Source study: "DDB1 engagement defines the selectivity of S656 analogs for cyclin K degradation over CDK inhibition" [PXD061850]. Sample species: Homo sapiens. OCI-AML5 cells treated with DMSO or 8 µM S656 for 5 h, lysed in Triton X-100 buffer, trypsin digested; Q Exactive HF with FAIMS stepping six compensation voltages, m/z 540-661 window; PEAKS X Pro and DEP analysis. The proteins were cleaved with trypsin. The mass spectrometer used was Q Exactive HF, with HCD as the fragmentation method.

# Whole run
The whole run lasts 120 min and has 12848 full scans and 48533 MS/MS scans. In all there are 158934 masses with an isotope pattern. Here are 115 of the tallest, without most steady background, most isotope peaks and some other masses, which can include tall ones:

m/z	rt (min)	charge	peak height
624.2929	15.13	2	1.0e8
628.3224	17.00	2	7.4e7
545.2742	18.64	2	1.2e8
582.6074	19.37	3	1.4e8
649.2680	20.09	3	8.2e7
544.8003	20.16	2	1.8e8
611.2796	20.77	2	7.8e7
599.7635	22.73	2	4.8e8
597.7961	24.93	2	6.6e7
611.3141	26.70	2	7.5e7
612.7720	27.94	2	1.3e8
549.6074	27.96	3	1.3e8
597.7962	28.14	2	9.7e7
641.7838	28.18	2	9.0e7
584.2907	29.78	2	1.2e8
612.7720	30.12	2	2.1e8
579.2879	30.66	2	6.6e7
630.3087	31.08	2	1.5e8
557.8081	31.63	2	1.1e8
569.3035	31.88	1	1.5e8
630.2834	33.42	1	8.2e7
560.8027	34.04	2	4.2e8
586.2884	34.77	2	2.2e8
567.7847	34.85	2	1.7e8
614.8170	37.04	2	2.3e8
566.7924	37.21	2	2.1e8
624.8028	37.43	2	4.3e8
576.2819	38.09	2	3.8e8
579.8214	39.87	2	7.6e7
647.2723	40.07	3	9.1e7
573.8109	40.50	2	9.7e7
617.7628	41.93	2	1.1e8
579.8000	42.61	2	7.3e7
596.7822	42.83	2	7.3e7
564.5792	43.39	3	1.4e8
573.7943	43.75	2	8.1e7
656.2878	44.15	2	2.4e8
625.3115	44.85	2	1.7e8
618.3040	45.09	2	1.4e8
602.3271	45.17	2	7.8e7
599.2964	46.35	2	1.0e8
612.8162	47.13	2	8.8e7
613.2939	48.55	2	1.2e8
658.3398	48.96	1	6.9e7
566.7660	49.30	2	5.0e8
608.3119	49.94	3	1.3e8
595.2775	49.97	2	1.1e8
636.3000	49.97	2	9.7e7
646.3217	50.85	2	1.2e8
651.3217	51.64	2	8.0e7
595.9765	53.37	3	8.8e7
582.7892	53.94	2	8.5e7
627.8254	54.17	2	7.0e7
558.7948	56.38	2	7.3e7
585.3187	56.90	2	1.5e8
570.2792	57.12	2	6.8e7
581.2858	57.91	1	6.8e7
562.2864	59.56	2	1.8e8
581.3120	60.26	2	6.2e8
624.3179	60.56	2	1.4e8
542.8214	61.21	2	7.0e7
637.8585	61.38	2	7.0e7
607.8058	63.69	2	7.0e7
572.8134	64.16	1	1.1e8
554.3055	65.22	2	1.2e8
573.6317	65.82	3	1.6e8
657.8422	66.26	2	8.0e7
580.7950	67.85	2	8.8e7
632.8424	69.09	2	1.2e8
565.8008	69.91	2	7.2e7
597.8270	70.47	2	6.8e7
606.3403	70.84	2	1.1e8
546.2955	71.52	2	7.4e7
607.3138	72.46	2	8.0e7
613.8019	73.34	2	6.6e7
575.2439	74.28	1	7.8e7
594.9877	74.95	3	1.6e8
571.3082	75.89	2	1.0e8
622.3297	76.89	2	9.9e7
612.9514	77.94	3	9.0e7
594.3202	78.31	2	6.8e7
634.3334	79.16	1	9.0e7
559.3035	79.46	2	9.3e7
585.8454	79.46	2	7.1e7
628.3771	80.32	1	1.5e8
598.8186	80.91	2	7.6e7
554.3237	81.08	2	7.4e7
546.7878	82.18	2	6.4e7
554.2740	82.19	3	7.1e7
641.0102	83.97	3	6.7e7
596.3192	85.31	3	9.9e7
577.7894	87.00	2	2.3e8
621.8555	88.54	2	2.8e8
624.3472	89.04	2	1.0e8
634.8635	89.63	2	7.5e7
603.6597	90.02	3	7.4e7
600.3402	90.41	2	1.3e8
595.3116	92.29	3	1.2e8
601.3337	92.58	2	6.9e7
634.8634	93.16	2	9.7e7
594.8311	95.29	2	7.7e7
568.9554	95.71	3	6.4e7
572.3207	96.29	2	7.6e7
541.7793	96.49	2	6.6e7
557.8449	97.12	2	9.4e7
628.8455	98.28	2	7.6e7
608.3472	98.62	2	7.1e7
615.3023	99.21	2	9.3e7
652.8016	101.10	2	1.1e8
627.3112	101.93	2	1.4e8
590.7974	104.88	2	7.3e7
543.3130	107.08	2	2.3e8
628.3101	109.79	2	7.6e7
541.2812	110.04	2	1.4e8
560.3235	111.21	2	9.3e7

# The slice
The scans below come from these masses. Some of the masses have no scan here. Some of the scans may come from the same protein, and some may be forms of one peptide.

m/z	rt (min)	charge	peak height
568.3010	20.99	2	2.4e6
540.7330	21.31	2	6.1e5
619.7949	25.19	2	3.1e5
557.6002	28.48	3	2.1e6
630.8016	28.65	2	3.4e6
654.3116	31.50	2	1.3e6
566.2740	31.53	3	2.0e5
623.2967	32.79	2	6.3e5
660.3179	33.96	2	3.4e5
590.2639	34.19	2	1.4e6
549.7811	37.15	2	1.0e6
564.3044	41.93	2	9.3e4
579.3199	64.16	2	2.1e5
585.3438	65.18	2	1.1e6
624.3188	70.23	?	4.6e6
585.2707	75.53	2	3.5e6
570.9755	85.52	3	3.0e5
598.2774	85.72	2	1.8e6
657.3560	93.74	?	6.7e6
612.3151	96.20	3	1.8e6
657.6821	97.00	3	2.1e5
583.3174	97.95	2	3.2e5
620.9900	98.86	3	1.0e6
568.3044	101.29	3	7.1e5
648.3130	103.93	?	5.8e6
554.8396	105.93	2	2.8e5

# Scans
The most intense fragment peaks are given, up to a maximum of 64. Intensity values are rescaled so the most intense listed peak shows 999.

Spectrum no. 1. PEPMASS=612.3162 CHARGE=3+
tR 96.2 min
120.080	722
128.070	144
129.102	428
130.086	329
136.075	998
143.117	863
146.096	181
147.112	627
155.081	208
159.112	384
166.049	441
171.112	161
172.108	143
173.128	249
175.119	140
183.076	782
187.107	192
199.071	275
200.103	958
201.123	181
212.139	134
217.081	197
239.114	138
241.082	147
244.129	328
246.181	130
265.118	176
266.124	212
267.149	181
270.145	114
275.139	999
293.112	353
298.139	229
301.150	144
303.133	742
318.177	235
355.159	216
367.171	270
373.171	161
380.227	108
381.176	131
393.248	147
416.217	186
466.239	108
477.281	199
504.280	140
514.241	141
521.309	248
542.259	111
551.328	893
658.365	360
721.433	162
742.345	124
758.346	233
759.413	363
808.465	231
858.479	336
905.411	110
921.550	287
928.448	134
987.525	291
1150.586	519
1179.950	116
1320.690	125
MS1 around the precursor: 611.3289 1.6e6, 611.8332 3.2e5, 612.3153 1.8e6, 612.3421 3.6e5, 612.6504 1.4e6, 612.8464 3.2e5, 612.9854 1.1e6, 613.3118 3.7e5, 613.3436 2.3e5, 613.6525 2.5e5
What it could be:
1) AQESVGIYEVTHQFVK - high
Protein: CXXC motif containing zinc binding protein (CZIB, Q9NWV4)
Fragment matches:
Y immonium: 136.075
b2: 200.103
b2-NH3: 183.076
F immonium: 120.080
y1: 147.112
y9: 1150.586
y1-H2O: 129.102
y6: 759.413
y5: 658.365
y7: 858.479
y1-NH3: 130.086
int SVG: 244.129
y8: 987.525
int THQ: 367.171
y4: 521.309
int ESVG: 373.171
y3: 393.248
a3: 301.150
a2: 172.108
int THQF: 514.241
y4-NH3: 504.280
y2: 246.181
y11: 1320.690
int VTHQ: 466.239

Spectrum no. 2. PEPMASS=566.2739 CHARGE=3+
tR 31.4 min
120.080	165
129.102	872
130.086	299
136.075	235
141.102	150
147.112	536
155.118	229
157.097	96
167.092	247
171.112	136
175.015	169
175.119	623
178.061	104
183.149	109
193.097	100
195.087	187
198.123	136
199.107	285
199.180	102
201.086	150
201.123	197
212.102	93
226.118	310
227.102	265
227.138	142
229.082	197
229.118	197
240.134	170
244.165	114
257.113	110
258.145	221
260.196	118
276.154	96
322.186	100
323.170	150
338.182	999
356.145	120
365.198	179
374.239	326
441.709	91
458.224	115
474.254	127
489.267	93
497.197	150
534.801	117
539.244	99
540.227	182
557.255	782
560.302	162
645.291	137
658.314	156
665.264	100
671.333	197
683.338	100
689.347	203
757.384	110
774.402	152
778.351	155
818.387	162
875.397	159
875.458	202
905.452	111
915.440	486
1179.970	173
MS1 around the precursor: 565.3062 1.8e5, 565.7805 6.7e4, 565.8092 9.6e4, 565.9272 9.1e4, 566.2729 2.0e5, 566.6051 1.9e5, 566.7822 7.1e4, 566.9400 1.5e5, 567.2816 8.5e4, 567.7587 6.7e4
What it could be:
1) [+26.0157]-KEASDPQPEEADGGLK - medium
Protein: F-actin-capping protein subunit alpha-1 (CAPZA1, P52907), if the peptide is right
Fragment matches:
y1-H2O: 129.102
b5: 557.255
y1: 147.112
y9: 915.440
y4: 374.239
y1-NH3: 130.086
b1: 155.118
y7: 689.347
y7-H2O: 671.333
b5-NH3: 540.227
y6: 560.302
y8: 818.387
int PQP: 323.170
int PEE: 356.145
y2: 260.196
y9^2+: 458.224
b5-H2O: 539.244
y5: 489.267

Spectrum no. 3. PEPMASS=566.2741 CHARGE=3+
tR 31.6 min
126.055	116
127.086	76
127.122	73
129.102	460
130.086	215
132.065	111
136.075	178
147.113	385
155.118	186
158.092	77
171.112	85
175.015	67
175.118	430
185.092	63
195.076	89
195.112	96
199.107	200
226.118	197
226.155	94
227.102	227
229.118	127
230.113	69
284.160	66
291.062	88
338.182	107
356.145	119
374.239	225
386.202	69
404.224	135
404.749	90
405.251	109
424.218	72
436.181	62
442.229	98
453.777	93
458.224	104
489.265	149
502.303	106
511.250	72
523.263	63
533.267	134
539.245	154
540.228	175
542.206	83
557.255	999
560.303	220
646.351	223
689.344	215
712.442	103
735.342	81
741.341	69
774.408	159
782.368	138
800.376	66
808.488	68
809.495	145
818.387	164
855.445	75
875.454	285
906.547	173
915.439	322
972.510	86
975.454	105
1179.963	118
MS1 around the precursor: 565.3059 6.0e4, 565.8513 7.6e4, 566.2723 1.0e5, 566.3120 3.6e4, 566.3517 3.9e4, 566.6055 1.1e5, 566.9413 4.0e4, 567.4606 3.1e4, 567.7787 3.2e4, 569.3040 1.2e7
What it could be:
1) [+26.0157]-KEASDPQPEEADGGLK - fairly high
Protein: F-actin-capping protein subunit alpha-1 (CAPZA1, P52907)
Fragment matches:
b5: 557.255
y1-H2O: 129.102
y1: 147.113
y9: 915.439
int PE: 227.102
y4: 374.239
y6: 560.303
y7: 689.344
y1-NH3: 130.086
int PE-CO: 199.107
int PQ: 226.118
b1: 155.118
b5-NH3: 540.228
y8: 818.387
b5-H2O: 539.245
y5: 489.265
b7: 782.368
int PEE: 356.145
y9^2+: 458.224
b4: 442.229
int GL: 171.112
int PEEAD: 542.206
a1: 127.122
b4-H2O: 424.218
b2: 284.160
y8-H2O: 800.376

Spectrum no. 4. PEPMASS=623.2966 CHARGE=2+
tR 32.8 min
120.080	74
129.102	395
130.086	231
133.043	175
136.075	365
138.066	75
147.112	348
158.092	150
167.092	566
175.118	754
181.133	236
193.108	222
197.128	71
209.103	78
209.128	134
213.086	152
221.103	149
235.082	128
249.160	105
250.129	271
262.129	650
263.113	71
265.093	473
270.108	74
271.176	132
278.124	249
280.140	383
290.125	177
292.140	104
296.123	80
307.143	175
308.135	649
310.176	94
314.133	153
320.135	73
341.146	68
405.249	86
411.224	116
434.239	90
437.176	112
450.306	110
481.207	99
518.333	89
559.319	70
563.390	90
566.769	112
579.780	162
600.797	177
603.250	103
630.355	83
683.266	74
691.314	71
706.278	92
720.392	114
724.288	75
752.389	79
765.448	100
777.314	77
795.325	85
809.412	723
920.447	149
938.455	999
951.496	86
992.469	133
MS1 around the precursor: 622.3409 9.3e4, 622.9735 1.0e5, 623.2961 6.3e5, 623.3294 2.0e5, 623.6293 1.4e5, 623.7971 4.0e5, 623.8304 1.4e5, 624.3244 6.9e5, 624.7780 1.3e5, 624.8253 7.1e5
What it could be: no reliable match

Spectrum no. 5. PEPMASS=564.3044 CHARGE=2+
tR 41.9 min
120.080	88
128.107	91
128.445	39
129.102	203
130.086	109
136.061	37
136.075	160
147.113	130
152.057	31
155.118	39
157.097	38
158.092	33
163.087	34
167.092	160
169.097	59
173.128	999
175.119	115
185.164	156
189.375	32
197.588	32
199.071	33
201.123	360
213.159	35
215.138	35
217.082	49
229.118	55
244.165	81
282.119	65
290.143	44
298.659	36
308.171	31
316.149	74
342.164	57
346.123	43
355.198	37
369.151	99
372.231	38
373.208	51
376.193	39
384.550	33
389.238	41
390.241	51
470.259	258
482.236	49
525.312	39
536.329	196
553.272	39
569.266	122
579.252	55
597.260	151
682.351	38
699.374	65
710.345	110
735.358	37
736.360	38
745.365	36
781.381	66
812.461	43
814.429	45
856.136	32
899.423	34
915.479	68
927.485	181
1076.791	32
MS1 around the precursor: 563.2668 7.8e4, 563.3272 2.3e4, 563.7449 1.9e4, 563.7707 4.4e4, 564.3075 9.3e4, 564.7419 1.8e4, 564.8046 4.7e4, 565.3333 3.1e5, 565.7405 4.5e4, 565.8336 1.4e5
What it could be:
1) TVDLSSH[+57.0215]LAK - medium
Protein: Dolichyl-diphosphooligosaccharide--protein glycosyltransferase subunit 1 (RPN1, P04843), if the peptide is right
Fragment matches:
a2: 173.128
b2: 201.123
y1-H2O: 129.102
y8: 927.485
y1: 147.113
y1-NH3: 130.086
int SSH[+57.0215]: 369.151
b3: 316.149
y6: 699.374
int LSSH[+57.0215]: 482.236
y7: 812.461
y4: 525.312
y6-NH3: 682.351

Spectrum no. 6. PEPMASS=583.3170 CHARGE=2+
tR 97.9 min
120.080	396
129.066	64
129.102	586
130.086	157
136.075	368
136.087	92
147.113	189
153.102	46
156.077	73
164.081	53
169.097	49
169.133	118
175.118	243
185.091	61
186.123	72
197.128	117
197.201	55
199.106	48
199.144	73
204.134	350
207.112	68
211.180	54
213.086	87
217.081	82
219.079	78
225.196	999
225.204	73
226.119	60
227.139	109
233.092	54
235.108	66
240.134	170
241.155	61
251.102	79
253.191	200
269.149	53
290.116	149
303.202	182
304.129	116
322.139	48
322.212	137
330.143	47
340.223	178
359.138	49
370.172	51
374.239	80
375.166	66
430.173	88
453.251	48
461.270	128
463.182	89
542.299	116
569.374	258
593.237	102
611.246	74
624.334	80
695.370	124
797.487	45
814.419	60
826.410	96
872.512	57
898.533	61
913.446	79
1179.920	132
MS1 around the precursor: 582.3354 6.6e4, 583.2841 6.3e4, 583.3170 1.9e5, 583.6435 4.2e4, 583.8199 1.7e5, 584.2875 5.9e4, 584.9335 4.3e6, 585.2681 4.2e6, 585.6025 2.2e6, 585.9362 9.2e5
What it could be:
1) [+26.0157]-LLSMAYSAVGK - fairly high
Protein: Proteasome adapter and scaffold protein ECM29 (ECPAS, Q5VYK3)
Fragment matches:
a2: 225.196
y1-H2O: 129.102
Y immonium: 136.075
y2: 204.134
b2: 253.191
y1: 147.113
y3: 303.202
b3: 340.223
y1-NH3: 130.086
int SMA: 290.116
b3-H2O: 322.212
y5: 461.270
y7: 695.370
int AYS-H2O: 304.129
b5: 542.299
y8: 826.410
y4: 374.239
y6: 624.334
y9: 913.446
int YS: 251.102
int SM: 219.079
y2-H2O: 186.123
int AY-CO: 207.112
int AY: 235.108
int YS-H2O: 233.092
b4-H2O: 453.251
int AYS: 322.139

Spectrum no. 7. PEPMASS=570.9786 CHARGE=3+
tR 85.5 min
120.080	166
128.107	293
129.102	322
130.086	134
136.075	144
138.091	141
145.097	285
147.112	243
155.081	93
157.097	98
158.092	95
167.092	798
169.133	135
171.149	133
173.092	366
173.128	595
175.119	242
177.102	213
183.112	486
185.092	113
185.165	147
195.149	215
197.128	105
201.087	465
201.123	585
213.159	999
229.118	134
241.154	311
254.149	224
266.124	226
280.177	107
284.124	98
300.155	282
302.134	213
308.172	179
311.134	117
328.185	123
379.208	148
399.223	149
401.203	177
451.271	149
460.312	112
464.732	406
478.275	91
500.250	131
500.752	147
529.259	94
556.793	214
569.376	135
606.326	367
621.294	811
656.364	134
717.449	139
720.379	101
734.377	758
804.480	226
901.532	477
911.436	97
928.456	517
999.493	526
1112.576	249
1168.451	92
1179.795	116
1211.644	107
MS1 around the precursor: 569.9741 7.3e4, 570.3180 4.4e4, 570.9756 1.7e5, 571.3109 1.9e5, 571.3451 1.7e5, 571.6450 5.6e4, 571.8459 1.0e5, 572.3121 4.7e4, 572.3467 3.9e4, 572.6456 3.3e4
What it could be:
1) VTAEVVLAH[+57.0215]LGGGSTSR - fairly high
Protein: Dolichyl-diphosphooligosaccharide--protein glycosyltransferase subunit 1 (RPN1, P04843)
Fragment matches:
int VL: 213.159
y7: 621.294
y8: 734.377
a2: 173.128
b2: 201.123
y10: 999.493
y9: 928.456
b2-H2O: 183.112
int AE: 201.087
y9^2+: 464.732
y12^2+: 606.326
int TA: 173.092
int TA-CO: 145.097
int AEV: 300.155
y11: 1112.576
y1: 175.119
int AH[+57.0215]: 266.124
b3-H2O: 254.149
y11^2+: 556.793
int TAE: 302.134
int H[+57.0215]L: 308.172
b4: 401.203
int AEVV: 399.223
int LAH[+57.0215]: 379.208
y10^2+ isotope: 500.752
int VL-CO: 185.165
int EV: 229.118
y10^2+: 500.250
int EVV: 328.185
y12: 1211.644
int H[+57.0215]L-CO: 280.177
y14^2+: 720.379
int TAE-H2O: 284.124
y9-NH3: 911.436
y1-NH3: 158.092
int TA-H2O: 155.081
int VLAH[+57.0215]: 478.275

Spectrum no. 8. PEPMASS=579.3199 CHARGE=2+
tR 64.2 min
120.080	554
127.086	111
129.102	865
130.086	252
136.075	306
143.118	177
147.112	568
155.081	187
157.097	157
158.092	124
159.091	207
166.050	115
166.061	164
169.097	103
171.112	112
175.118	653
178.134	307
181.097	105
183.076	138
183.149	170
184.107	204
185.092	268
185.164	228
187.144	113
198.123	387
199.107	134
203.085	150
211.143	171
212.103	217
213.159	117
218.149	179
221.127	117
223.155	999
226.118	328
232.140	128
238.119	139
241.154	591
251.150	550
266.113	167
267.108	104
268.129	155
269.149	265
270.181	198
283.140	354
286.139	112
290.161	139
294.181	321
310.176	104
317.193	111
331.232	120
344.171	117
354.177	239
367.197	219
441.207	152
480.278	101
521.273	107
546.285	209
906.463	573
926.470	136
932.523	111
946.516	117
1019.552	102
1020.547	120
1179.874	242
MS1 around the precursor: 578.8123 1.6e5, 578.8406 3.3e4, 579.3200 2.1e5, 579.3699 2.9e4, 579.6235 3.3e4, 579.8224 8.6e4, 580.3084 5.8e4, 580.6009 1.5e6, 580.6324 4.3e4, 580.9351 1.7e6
What it could be:
1) [+26.0157]-AQGAIAMASIAK - fairly high
Protein: Proteasome adapter and scaffold protein ECM29 (ECPAS, Q5VYK3)
Fragment matches:
y1-H2O: 129.102
y1: 147.112
a2: 198.123
b3: 283.140
b2: 226.118
y1-NH3: 130.086
b4: 354.177
y2: 218.149
b3-NH3: 266.113
y3: 331.232
y10: 932.523
b6-NH3: 521.273

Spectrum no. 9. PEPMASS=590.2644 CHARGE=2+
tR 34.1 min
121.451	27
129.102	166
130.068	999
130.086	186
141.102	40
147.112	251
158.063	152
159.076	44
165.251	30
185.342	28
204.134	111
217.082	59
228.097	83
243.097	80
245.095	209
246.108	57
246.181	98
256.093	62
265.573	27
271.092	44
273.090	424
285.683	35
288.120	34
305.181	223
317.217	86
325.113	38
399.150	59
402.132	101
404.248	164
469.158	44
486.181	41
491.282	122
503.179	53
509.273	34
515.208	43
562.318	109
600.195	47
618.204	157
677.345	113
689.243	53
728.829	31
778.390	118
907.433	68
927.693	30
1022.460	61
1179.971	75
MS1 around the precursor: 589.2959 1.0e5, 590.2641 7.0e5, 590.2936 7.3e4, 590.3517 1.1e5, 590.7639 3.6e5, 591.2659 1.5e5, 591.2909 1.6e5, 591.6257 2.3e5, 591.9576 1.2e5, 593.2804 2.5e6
What it could be:
1) [+26.0157]-MDETDASSAVK - fairly high
Protein: TAR DNA-binding protein 43 (TARDBP, Q13148)
Fragment matches:
a1: 130.068
b2: 273.090
y1: 147.112
a2: 245.095
y1-NH3: 130.086
y1-H2O: 129.102
y4: 404.248
b5: 618.204
b1: 158.063
y5: 491.282
y8: 778.390
y7: 677.345
y6: 562.318
b3: 402.132
y2: 246.181
y3: 317.217
int ASS-H2O: 228.097
y9: 907.433
y10: 1022.460
int TD: 217.082
int ASS: 246.108
b4: 503.179
b6: 689.243
b5-H2O: 600.195
int AS: 159.076
int TDA: 288.120

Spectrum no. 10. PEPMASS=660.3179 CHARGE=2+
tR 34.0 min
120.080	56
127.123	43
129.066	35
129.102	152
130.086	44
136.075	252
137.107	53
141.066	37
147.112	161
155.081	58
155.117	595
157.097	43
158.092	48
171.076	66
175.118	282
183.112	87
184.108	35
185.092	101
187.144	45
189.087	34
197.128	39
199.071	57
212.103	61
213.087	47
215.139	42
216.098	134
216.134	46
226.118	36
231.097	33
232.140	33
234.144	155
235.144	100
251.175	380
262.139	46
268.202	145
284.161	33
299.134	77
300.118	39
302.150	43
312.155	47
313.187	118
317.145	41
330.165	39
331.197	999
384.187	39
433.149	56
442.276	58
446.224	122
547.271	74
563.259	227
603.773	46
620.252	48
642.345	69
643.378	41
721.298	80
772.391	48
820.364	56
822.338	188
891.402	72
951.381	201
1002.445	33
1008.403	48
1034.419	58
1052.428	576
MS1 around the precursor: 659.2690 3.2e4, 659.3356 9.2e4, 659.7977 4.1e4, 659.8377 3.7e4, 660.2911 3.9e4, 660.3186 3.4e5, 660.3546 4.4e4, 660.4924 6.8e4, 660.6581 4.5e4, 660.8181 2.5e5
What it could be:
1) [+26.0157]-LKTEGSDLC[+57.0215]DR - low
Protein: Dolichyl-diphosphooligosaccharide--protein glycosyltransferase subunit 1 (RPN1, P04843), if the peptide is right
Fragment matches:
y9: 1052.428
b2-NH3: 251.175
y1: 175.118
y4: 563.259
y8: 951.381
y7: 822.338
b2: 268.202
b6: 642.345
y9-H2O: 1034.419
y3-NH3: 433.149
y1-NH3: 158.092

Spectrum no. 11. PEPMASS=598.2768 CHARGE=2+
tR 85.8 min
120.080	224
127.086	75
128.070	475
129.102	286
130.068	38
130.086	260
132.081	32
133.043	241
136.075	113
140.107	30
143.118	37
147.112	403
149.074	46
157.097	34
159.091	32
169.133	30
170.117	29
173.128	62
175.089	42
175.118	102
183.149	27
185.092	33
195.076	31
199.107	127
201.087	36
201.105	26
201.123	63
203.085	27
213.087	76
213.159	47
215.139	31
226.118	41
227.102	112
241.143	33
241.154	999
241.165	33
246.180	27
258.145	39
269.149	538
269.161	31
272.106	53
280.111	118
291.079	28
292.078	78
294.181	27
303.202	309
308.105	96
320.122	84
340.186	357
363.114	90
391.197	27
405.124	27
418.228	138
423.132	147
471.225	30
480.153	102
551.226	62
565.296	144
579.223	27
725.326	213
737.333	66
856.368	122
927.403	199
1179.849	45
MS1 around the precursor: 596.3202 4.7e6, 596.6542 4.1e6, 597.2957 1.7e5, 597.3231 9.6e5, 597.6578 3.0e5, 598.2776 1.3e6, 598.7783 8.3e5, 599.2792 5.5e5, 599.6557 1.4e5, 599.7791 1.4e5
What it could be:
1) [+26.0157]-LEAMC[+57.0215]FDGVK - fairly high
Protein: Eukaryotic translation initiation factor 1A, X-chromosomal (EIF1AX, P47813)
Fragment matches:
a2: 241.154
b2: 269.149
y1: 147.112
b3: 340.186
y3: 303.202
y1-H2O: 129.102
y1-NH3: 130.086
C(cam) immonium: 133.043
F immonium: 120.080
y6: 725.326
y8: 927.403
int C[+57.0215]FD: 423.132
y5: 565.296
y4: 418.228
y7: 856.368
int C[+57.0215]F-CO: 280.111
int C[+57.0215]FDG: 480.153
int C[+57.0215]F: 308.105
int AMC[+57.0215]: 363.114
int FDG: 320.122
int MC[+57.0215]: 292.078
int AM-CO: 175.089
int EA: 201.087
int GV: 157.097
b4: 471.225
b1: 140.107
int AM: 203.085
y2: 246.180

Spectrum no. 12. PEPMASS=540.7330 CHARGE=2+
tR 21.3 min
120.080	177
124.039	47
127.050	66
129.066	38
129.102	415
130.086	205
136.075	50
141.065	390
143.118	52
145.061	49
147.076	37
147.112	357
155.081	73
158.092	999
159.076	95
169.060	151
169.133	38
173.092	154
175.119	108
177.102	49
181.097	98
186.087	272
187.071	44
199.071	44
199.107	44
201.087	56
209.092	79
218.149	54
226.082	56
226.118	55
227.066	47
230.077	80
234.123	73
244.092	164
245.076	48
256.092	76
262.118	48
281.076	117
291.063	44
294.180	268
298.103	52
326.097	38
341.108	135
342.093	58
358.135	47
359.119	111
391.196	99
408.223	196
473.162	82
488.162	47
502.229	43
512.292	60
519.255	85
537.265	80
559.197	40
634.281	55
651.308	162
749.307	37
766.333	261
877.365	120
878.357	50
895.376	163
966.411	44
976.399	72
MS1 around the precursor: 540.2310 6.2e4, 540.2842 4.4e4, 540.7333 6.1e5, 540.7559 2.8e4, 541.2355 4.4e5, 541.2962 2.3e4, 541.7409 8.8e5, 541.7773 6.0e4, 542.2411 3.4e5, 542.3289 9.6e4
What it could be:
1) NAEDNENFK - high
Protein: CXXC motif containing zinc binding protein (CZIB, Q9NWV4)
Fragment matches:
a2: 158.092
y1-H2O: 129.102
y1: 147.112
b2: 186.087
y2: 294.180
y6: 766.333
y1-NH3: 130.086
y3: 408.223
F immonium: 120.080
int NE: 244.092
y7: 895.376
y5: 651.308
int AE-CO: 173.092
b2-NH3: 169.060
int EDN-H2O: 341.108
y7-H2O: 877.365
int EDN: 359.119
y3-NH3: 391.196
y4-H2O: 519.255
int DNEN: 473.162
y4: 537.265
int DN: 230.077
int NF-CO: 234.123
int AE: 201.087
int NE-H2O: 226.082
y5-NH3: 634.281
b3-NH3: 298.103
y7-NH3: 878.357
int ED: 245.076
int NF: 262.118
int EDNE: 488.162
int NEN: 358.135
int ED-H2O: 227.066
y8: 966.411
y6-NH3: 749.307

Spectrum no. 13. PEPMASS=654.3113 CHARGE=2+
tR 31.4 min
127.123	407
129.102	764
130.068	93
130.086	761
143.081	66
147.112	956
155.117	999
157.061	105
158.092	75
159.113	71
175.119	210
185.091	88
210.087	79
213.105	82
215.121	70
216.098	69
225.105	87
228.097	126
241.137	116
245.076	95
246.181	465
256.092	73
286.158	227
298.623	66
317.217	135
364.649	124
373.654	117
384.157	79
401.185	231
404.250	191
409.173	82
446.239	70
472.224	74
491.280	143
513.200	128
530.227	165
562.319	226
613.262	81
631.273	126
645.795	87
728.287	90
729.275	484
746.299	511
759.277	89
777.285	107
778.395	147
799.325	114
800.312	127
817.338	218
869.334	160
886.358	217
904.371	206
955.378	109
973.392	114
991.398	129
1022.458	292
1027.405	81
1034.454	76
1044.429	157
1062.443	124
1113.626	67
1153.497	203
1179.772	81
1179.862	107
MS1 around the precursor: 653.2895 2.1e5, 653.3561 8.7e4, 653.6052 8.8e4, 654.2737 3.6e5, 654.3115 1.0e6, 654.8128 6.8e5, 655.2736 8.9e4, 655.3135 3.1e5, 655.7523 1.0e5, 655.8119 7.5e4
Compared with scan 9, this peptide measures about 128.09 Da heavier. The peaks in common include scan 9's y1, y2, y3, y4, y5, y6, y8 and y10. Shifted by that mass: scan 9's b1 to 286.158 (b2 here), b2 to 401.185 (b3 here), b3 to 530.227 (b4 here), b4 to 631.273 (b5 here), b5 to 746.299 (b6 here).
What it could be:
1) [+26.0157]-KMDETDASSAVK - fairly high
Protein: TAR DNA-binding protein 43 (TARDBP, Q13148)
Fragment matches:
b1: 155.117
y1: 147.112
y1-H2O: 129.102
y1-NH3: 130.086
b6: 746.299
b6-NH3: 729.275
y2: 246.181
a1: 127.123
y10: 1022.458
b3: 401.185
b2: 286.158
y6: 562.319
b7: 817.338
b8-H2O: 886.358
b8: 904.371
y11: 1153.497
y4: 404.250
b4: 530.227
b10-H2O: 1044.429
y8: 778.395
y5: 491.280
y3: 317.217
b9: 991.398
b4-NH3: 513.200
b7-NH3: 800.312
b5: 631.273
b10: 1062.443
b6-H2O^2+: 364.649
b6^2+: 373.654
b7-H2O: 799.325
b9-H2O: 973.392
int DE: 245.076
b6-H2O: 728.287
parent-NH3^2+: 645.795
b7^2+: 409.173
b5-H2O: 613.262
b3-NH3: 384.157

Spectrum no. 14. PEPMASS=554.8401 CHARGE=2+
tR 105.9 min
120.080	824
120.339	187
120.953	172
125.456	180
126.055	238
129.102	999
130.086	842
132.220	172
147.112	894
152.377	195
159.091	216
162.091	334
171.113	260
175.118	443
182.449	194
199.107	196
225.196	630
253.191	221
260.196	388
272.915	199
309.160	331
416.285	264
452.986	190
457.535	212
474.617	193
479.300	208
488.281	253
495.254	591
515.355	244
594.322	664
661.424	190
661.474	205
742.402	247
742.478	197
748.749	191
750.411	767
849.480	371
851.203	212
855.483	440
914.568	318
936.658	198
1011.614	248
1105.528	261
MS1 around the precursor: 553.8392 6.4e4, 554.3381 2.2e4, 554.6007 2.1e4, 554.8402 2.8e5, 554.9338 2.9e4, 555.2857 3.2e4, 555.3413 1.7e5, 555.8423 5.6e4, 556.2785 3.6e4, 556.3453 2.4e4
What it could be:
1) PPTAQVVGVLK - high
Protein: F-actin-capping protein subunit alpha-1 (CAPZA1, P52907)
Fragment matches:
y1-H2O: 129.102
y1: 147.112
y1-NH3: 130.086
b8: 750.411
b6: 594.322
b5: 495.254
y2: 260.196
b9: 849.480
y9: 914.568
y4: 416.285
y10: 1011.614
y5: 515.355
y7: 742.478

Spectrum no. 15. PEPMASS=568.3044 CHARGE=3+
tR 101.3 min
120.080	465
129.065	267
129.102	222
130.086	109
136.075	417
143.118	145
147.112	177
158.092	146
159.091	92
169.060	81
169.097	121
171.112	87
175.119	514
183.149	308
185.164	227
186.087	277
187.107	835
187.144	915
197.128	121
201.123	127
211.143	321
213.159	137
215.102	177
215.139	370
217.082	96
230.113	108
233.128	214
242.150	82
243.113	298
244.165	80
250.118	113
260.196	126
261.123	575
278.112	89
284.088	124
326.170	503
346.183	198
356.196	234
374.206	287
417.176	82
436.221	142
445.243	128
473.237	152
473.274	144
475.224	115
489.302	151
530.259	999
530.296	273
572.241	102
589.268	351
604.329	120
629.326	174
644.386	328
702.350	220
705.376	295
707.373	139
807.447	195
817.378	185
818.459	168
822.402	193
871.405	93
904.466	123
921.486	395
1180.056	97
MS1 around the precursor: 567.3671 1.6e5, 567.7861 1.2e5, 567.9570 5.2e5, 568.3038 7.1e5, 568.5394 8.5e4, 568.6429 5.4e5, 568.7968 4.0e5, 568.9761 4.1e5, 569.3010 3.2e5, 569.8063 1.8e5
What it could be:
1) [+26.0157]-LADFGVAGQLTDTQIK - fairly high
Protein: Serine/threonine-protein kinase 26 (STK26, Q9P289) (or a close relative)
Fragment matches:
b5: 530.259
b3: 326.170
F immonium: 120.080
b2: 211.143
a2: 183.149
y6: 705.376
y1-H2O: 129.102
y1: 147.112
b6: 629.326
y7: 818.459
b4: 473.237
y4: 489.302
a4: 445.243
y2: 260.196
y5: 604.329
y1-NH3: 130.086

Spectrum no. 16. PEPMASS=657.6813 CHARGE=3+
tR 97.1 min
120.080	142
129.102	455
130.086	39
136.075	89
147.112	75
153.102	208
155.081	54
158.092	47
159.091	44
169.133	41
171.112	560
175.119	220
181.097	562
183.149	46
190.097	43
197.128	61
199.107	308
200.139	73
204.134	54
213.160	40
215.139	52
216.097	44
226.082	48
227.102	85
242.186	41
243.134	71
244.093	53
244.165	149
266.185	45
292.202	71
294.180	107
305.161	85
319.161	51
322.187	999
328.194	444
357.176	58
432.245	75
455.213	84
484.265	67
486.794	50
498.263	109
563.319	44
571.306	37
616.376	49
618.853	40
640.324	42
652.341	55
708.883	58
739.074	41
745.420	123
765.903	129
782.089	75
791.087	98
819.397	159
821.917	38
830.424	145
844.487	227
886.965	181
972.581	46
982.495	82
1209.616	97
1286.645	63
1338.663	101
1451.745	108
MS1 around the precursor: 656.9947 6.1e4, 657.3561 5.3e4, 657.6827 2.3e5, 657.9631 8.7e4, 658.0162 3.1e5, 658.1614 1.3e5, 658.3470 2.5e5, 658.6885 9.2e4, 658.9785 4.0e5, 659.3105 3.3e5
What it could be:
1) [+26.0157]-ATLENITNLRPVGEDFR - fairly high
Protein: CXXC motif containing zinc binding protein (CZIB, Q9NWV4)
Fragment matches:
y2: 322.187
b2-H2O: 181.097
a2: 171.112
b2: 199.107
y1: 175.119
y15^2+: 886.965
y7: 819.397
y14^2+: 830.424
F immonium: 120.080
y13^2+: 765.903
b3-H2O: 294.180
y2-NH3: 305.161
int LE: 243.134
y11-NH3: 1286.645
int PV: 197.128
int LEN: 357.176
y12^2+: 708.883
y11^2+: 652.341
int EN: 244.093
int TL: 215.139
int EN-H2O: 226.082
y1-NH3: 158.092
int TN: 216.097
int PV-CO: 169.133
y14-NH3^2+: 821.917

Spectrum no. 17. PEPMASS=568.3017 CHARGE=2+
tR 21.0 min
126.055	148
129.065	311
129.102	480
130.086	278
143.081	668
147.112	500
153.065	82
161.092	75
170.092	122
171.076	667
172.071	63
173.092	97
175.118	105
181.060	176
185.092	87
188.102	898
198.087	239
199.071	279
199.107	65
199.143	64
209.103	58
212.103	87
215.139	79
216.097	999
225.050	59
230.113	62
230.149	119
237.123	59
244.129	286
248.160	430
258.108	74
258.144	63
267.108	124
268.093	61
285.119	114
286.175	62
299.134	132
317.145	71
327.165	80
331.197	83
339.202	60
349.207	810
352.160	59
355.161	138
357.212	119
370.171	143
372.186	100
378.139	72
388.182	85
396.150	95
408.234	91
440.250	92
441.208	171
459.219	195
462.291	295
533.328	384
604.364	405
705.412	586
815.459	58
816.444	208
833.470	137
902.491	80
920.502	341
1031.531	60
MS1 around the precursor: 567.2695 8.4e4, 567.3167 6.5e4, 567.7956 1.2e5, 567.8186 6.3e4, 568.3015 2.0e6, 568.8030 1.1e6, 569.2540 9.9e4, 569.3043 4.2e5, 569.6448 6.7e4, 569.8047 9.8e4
What it could be:
1) NTSQTAAITTK - high
Protein: Serine/threonine-protein phosphatase 4 regulatory subunit 3A (PPP4R3A, Q6IN85)
Fragment matches:
b2: 216.097
a2: 188.102
y3: 349.207
int AA: 143.081
y7: 705.412
y1: 147.112
y1-H2O: 129.102
y2: 248.160
y6: 604.364
y5: 533.328
y9: 920.502
y4: 462.291
int TAA: 244.129
b2-NH3: 199.071
y1-NH3: 130.086
b2-H2O: 198.087
y8-NH3: 816.444
y8: 833.470
int TSQ-H2O: 299.134
y2-H2O: 230.149
int TAAI: 357.212
b3-H2O: 285.119
int QTAA: 372.186
int TA: 173.092
y8-H2O^2+: 408.234
int QT-H2O: 212.103
int SQTA: 388.182
y3-H2O: 331.197
y9-H2O: 902.491
int IT: 215.139
int TSQ: 317.145
int QT: 230.113
int AIT: 286.175
y8-H2O: 815.459

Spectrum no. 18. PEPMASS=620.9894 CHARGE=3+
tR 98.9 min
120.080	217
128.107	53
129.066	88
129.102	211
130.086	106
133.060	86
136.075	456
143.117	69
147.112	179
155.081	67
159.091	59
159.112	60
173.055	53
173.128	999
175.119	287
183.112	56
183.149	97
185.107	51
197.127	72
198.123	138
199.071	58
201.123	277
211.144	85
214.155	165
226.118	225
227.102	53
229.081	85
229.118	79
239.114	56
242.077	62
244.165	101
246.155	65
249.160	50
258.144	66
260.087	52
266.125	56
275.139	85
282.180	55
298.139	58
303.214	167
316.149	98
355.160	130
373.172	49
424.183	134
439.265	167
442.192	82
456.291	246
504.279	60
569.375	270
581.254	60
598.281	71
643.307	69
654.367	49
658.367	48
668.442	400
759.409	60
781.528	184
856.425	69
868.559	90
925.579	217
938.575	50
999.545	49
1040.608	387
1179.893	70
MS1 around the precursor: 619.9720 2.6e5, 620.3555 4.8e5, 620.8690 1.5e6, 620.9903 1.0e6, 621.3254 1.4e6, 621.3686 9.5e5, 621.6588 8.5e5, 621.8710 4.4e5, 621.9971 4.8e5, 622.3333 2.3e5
Compared with scan 1, this peptide measures about 26.02 Da heavier. Shared peaks include that scan's y1, y5 and y6. Shifted by that mass: scan 1's b2 to 226.118.
What it could be:
1) [+26.0157]-AQESVGIYEVTHQFVK - fairly high
Protein: CXXC motif containing zinc binding protein (CZIB, Q9NWV4)
Fragment matches:
Y immonium: 136.075
b2: 226.118
F immonium: 120.080
y1-H2O: 129.102
y1: 147.112
a2: 198.123
b4-H2O: 424.183
b3: 355.160
y1-NH3: 130.086
int ESV: 316.149
b4: 442.192
y3^2+: 197.127
b6: 598.281
b8-H2O: 856.425
y4-NH3: 504.279
b6-NH3: 581.254
y6: 759.409
int ESV-H2O: 298.139
int ESVG: 373.172
y5: 658.367

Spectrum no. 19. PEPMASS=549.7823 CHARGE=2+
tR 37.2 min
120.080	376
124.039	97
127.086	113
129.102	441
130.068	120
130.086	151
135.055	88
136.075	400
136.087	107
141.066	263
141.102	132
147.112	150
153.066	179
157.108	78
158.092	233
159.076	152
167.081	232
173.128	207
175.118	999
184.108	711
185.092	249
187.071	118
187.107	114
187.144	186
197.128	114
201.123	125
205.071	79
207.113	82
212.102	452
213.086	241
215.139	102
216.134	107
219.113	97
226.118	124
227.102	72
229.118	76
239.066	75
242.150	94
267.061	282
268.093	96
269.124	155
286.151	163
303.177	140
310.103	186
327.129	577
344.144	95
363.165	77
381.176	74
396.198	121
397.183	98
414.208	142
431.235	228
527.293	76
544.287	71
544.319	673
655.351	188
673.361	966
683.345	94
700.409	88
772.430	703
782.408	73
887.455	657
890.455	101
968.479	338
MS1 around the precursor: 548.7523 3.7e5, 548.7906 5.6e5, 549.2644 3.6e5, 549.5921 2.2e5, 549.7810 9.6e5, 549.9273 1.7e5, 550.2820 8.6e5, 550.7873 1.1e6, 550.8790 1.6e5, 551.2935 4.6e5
What it could be:
1) [+26.0157]-NADVELQQR - fairly high
Protein: AP-2 complex subunit alpha-1 (AP2A1, O95782) (or a close relative)
Fragment matches:
y1: 175.118
y5: 673.361
a2: 184.108
y6: 772.430
y4: 544.319
y7: 887.455
b3: 327.129
b2: 212.102
b1: 141.066
y1-NH3: 158.092
y3: 431.235
y5-H2O: 655.351
b3-NH3: 310.103
y2-NH3: 286.151
int AD-CO: 159.076
y3-NH3: 414.208
y2: 303.177
int VE-CO: 201.123
int AD: 187.071
int DVE: 344.144
int LQ: 242.150
y1-H2O: 157.108
int VE: 229.118
y4-NH3: 527.293

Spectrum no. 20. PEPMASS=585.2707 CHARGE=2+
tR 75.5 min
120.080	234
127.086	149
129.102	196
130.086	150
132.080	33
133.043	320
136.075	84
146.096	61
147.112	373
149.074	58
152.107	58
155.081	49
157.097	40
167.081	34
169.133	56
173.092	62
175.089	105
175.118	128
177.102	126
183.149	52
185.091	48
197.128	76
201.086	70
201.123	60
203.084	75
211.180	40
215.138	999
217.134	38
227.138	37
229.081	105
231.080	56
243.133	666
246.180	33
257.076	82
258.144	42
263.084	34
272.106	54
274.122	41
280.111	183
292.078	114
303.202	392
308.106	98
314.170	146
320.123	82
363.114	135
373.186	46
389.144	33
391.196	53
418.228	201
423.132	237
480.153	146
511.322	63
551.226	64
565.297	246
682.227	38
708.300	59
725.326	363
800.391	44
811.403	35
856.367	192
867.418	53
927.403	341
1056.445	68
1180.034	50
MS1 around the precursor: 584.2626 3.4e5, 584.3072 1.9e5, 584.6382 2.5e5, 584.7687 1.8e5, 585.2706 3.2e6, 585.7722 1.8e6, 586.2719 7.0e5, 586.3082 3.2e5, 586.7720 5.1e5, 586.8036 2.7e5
Relative to scan 11, this peptide measures about 26.01 Da lighter. Recurring here: scan 11's y1, y2, y3, y4, y5, y6, y7 and y8. Shifted by that mass: scan 11's b2 to 243.133, b3 to 314.170.
What it could be:
1) LEAMC[+57.0215]FDGVK - high
Protein: Eukaryotic translation initiation factor 1A, X-chromosomal (EIF1AX, P47813)
Fragment matches:
a2: 215.138
b2: 243.133
y3: 303.202
y1: 147.112
y6: 725.326
y8: 927.403
C(cam) immonium: 133.043
y5: 565.297
int C[+57.0215]FD: 423.132
F immonium: 120.080
y4: 418.228
y1-H2O: 129.102
y7: 856.367
int C[+57.0215]F-CO: 280.111
y1-NH3: 130.086
b3: 314.170
int C[+57.0215]FDG: 480.153
int AMC[+57.0215]: 363.114
int MC[+57.0215]: 292.078
int AM-CO: 175.089
int C[+57.0215]F: 308.106
int FDG: 320.123
int AM: 203.084
int EA: 201.086
y9: 1056.445
int EA-CO: 173.092
y6-NH3: 708.300
int GV: 157.097
y2: 246.180

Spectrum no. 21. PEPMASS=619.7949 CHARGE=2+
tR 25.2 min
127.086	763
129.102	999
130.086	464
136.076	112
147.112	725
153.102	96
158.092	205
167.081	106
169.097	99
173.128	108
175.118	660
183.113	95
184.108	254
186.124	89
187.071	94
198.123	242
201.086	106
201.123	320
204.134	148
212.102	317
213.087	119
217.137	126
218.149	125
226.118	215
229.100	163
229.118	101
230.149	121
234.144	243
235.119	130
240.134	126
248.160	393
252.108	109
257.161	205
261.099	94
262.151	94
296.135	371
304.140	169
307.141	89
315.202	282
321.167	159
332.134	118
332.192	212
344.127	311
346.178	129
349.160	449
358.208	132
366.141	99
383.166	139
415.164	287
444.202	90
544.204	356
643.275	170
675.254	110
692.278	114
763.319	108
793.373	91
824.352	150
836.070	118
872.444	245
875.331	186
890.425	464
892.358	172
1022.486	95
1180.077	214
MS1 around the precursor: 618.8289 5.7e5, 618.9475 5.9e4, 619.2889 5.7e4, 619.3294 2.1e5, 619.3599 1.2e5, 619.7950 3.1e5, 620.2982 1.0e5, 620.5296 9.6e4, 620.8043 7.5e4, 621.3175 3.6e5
What it could be:
1) [+26.0157]-ANHPMDAEVTK - fairly high
Protein: AP-2 complex subunit alpha-1 (AP2A1, O95782)
Fragment matches:
y1-H2O: 129.102
y1: 147.112
y1-NH3: 130.086
y8: 890.425
b3: 349.160
y2: 248.160
int PMDAE: 544.204
b2: 212.102
int PMD: 344.127
int PMDA: 415.164
a2: 184.108
b8-NH3: 875.331
b8: 892.358
int PMDAEV: 643.275
a3: 321.167
y2-H2O: 230.149
b3-NH3: 332.134
b6: 692.278
b6-NH3: 675.254
b7: 763.319
y7: 793.373

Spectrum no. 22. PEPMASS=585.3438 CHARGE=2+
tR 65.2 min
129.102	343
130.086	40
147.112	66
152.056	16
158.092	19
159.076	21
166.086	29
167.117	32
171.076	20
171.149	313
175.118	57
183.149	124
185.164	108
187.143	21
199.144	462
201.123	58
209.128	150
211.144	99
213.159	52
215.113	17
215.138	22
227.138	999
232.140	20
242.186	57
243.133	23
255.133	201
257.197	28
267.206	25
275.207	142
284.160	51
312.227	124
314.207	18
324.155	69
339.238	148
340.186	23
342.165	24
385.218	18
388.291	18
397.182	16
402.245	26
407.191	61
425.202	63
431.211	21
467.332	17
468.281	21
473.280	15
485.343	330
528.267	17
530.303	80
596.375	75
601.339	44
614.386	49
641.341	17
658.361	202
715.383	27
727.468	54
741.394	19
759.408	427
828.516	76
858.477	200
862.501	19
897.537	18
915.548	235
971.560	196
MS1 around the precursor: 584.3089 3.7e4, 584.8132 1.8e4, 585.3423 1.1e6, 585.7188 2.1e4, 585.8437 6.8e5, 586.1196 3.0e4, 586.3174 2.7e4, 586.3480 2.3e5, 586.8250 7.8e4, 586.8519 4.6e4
What it could be:
1) [+26.0157]-DLSTIEPLKK - low
2) [+26.0157]-DISTLEPLKK - low
I/L variants: identical fragment masses.
Protein: Acidic leucine-rich nuclear phosphoprotein 32 family member A (ANP32A, P39687) (or a close relative)
Fragment matches (top candidate):
a2: 227.138
y1-H2O: 129.102
y4: 485.343
y8: 915.548
b2: 255.133
int PLK: 339.238
y2: 275.207
y7: 828.516
y5-H2O: 596.375
b3-H2O: 324.155
y1: 147.112
b4-H2O: 425.202
y6: 727.468
y5: 614.386
y1-NH3: 130.086
y2-H2O: 257.197
b3: 342.165
int IEP: 340.186
int STIE: 431.211
int EPLK: 468.281
y3: 388.291
y8-H2O: 897.537
y4-H2O: 467.332

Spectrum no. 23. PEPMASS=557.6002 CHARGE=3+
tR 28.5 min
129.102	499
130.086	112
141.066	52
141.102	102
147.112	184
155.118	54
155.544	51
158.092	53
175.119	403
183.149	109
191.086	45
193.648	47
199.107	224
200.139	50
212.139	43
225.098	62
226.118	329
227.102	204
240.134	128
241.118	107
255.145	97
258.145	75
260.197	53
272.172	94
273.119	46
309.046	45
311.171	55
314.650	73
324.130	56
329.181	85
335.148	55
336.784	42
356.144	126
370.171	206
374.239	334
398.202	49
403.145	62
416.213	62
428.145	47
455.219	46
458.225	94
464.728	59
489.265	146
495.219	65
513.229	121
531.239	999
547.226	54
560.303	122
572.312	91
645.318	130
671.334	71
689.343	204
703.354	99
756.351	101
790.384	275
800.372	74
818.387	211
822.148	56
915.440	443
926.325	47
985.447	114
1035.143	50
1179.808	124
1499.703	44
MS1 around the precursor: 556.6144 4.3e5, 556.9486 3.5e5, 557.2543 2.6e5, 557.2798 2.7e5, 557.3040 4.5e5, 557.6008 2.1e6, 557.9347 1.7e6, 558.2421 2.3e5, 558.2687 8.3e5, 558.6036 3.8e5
Compared with scan 3, the neutral mass is about 26.02 Da lighter. Recurring here: that scan's y1, y4, y5, y6, y7, y8, y9 and y9^2+. Moved by the same mass: scan 3's b2 to 258.145, b4 to 416.213, b5 to 531.239, b7 to 756.351.
What it could be:
1) KEASDPQPEEADGGLK - high
Protein: F-actin-capping protein subunit alpha-1 (CAPZA1, P52907)
Fragment matches:
b5: 531.239
y1-H2O: 129.102
y9: 915.440
y4: 374.239
int PQ: 226.118
int PE-CO: 199.107
y8: 818.387
int PE: 227.102
y7: 689.343
y1: 147.112
y5: 489.265
b2-H2O: 240.134
int PEE: 356.144
y6: 560.303
b5-H2O: 513.229
y1-NH3: 130.086
b2-NH3: 241.118
b7: 756.351
y9^2+: 458.225
b3: 329.181
b2: 258.145
y8-H2O: 800.372
b6^2+: 314.650
y7-H2O: 671.334
int EASD: 403.145
b4: 416.213
b3-H2O: 311.171
y2: 260.197
b4-H2O: 398.202

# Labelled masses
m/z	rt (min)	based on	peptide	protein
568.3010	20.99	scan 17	NTSQTAAITTK	PPP4R3A
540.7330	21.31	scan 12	NAEDNENFK	CZIB
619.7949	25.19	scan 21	[+26.0157]-ANHPMDAEVTK	AP2A1
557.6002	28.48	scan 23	KEASDPQPEEADGGLK	CAPZA1
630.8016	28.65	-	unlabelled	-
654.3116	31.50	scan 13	[+26.0157]-KMDETDASSAVK	TARDBP
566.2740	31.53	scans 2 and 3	[+26.0157]-KEASDPQPEEADGGLK	CAPZA1
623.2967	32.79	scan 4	unlabelled	-
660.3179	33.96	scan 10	[+26.0157]-LKTEGSDLC[+57.0215]DR (only a guess)	RPN1, if the peptide is right
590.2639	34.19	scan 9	[+26.0157]-MDETDASSAVK	TARDBP
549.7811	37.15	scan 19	[+26.0157]-NADVELQQR	AP2A1 (or a close relative)
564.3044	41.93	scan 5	TVDLSSH[+57.0215]LAK (uncertain)	RPN1, if the peptide is right
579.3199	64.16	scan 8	[+26.0157]-AQGAIAMASIAK	ECPAS
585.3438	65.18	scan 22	[+26.0157]-DLSTIEPLKK (I or L uncertain)	ANP32A (or a close relative)
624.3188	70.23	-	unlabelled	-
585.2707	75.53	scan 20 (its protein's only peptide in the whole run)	LEAMC[+57.0215]FDGVK	EIF1AX (rests on one peptide)
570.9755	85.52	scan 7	VTAEVVLAH[+57.0215]LGGGSTSR	RPN1
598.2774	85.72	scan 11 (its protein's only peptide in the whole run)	[+26.0157]-LEAMC[+57.0215]FDGVK	EIF1AX (rests on one peptide)
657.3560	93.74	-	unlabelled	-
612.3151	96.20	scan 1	AQESVGIYEVTHQFVK	CZIB
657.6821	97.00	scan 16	[+26.0157]-ATLENITNLRPVGEDFR	CZIB
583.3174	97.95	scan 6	[+26.0157]-LLSMAYSAVGK	ECPAS
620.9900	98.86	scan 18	[+26.0157]-AQESVGIYEVTHQFVK	CZIB
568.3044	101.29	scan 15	[+26.0157]-LADFGVAGQLTDTQIK	STK26 (or a close relative)
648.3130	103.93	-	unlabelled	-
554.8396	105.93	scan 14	PPTAQVVGVLK	CAPZA1

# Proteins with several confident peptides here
- Scans 1, 12, 16 and 18: 3 peptides of CXXC motif containing zinc binding protein (CZIB, Q9NWV4). These scans cover residues 10-26, 87-95 and 144-159 of its 160 residues.
- Scans 3, 14 and 23: 2 peptides of F-actin-capping protein subunit alpha-1 (CAPZA1, P52907). These scans cover residues 103-118 and 183-193 of its 286 residues. Scan 2 may belong here too.
- Scans 6 and 8: 2 peptides of Proteasome adapter and scaffold protein ECM29 (ECPAS, Q5VYK3). These scans cover residues 415-425 and 1545-1556 of its 1845 residues.
- Scans 9 and 13: 2 peptides of TAR DNA-binding protein 43 (TARDBP, Q13148). These scans cover residues 84-95 of its 414 residues.
- Scans 19 and 21: 2 peptides of AP-2 complex subunit alpha-1 (AP2A1, O95782). These scans cover residues 571-579 and 895-905 of its 977 residues. 1 of the peptides could also come from a close relative.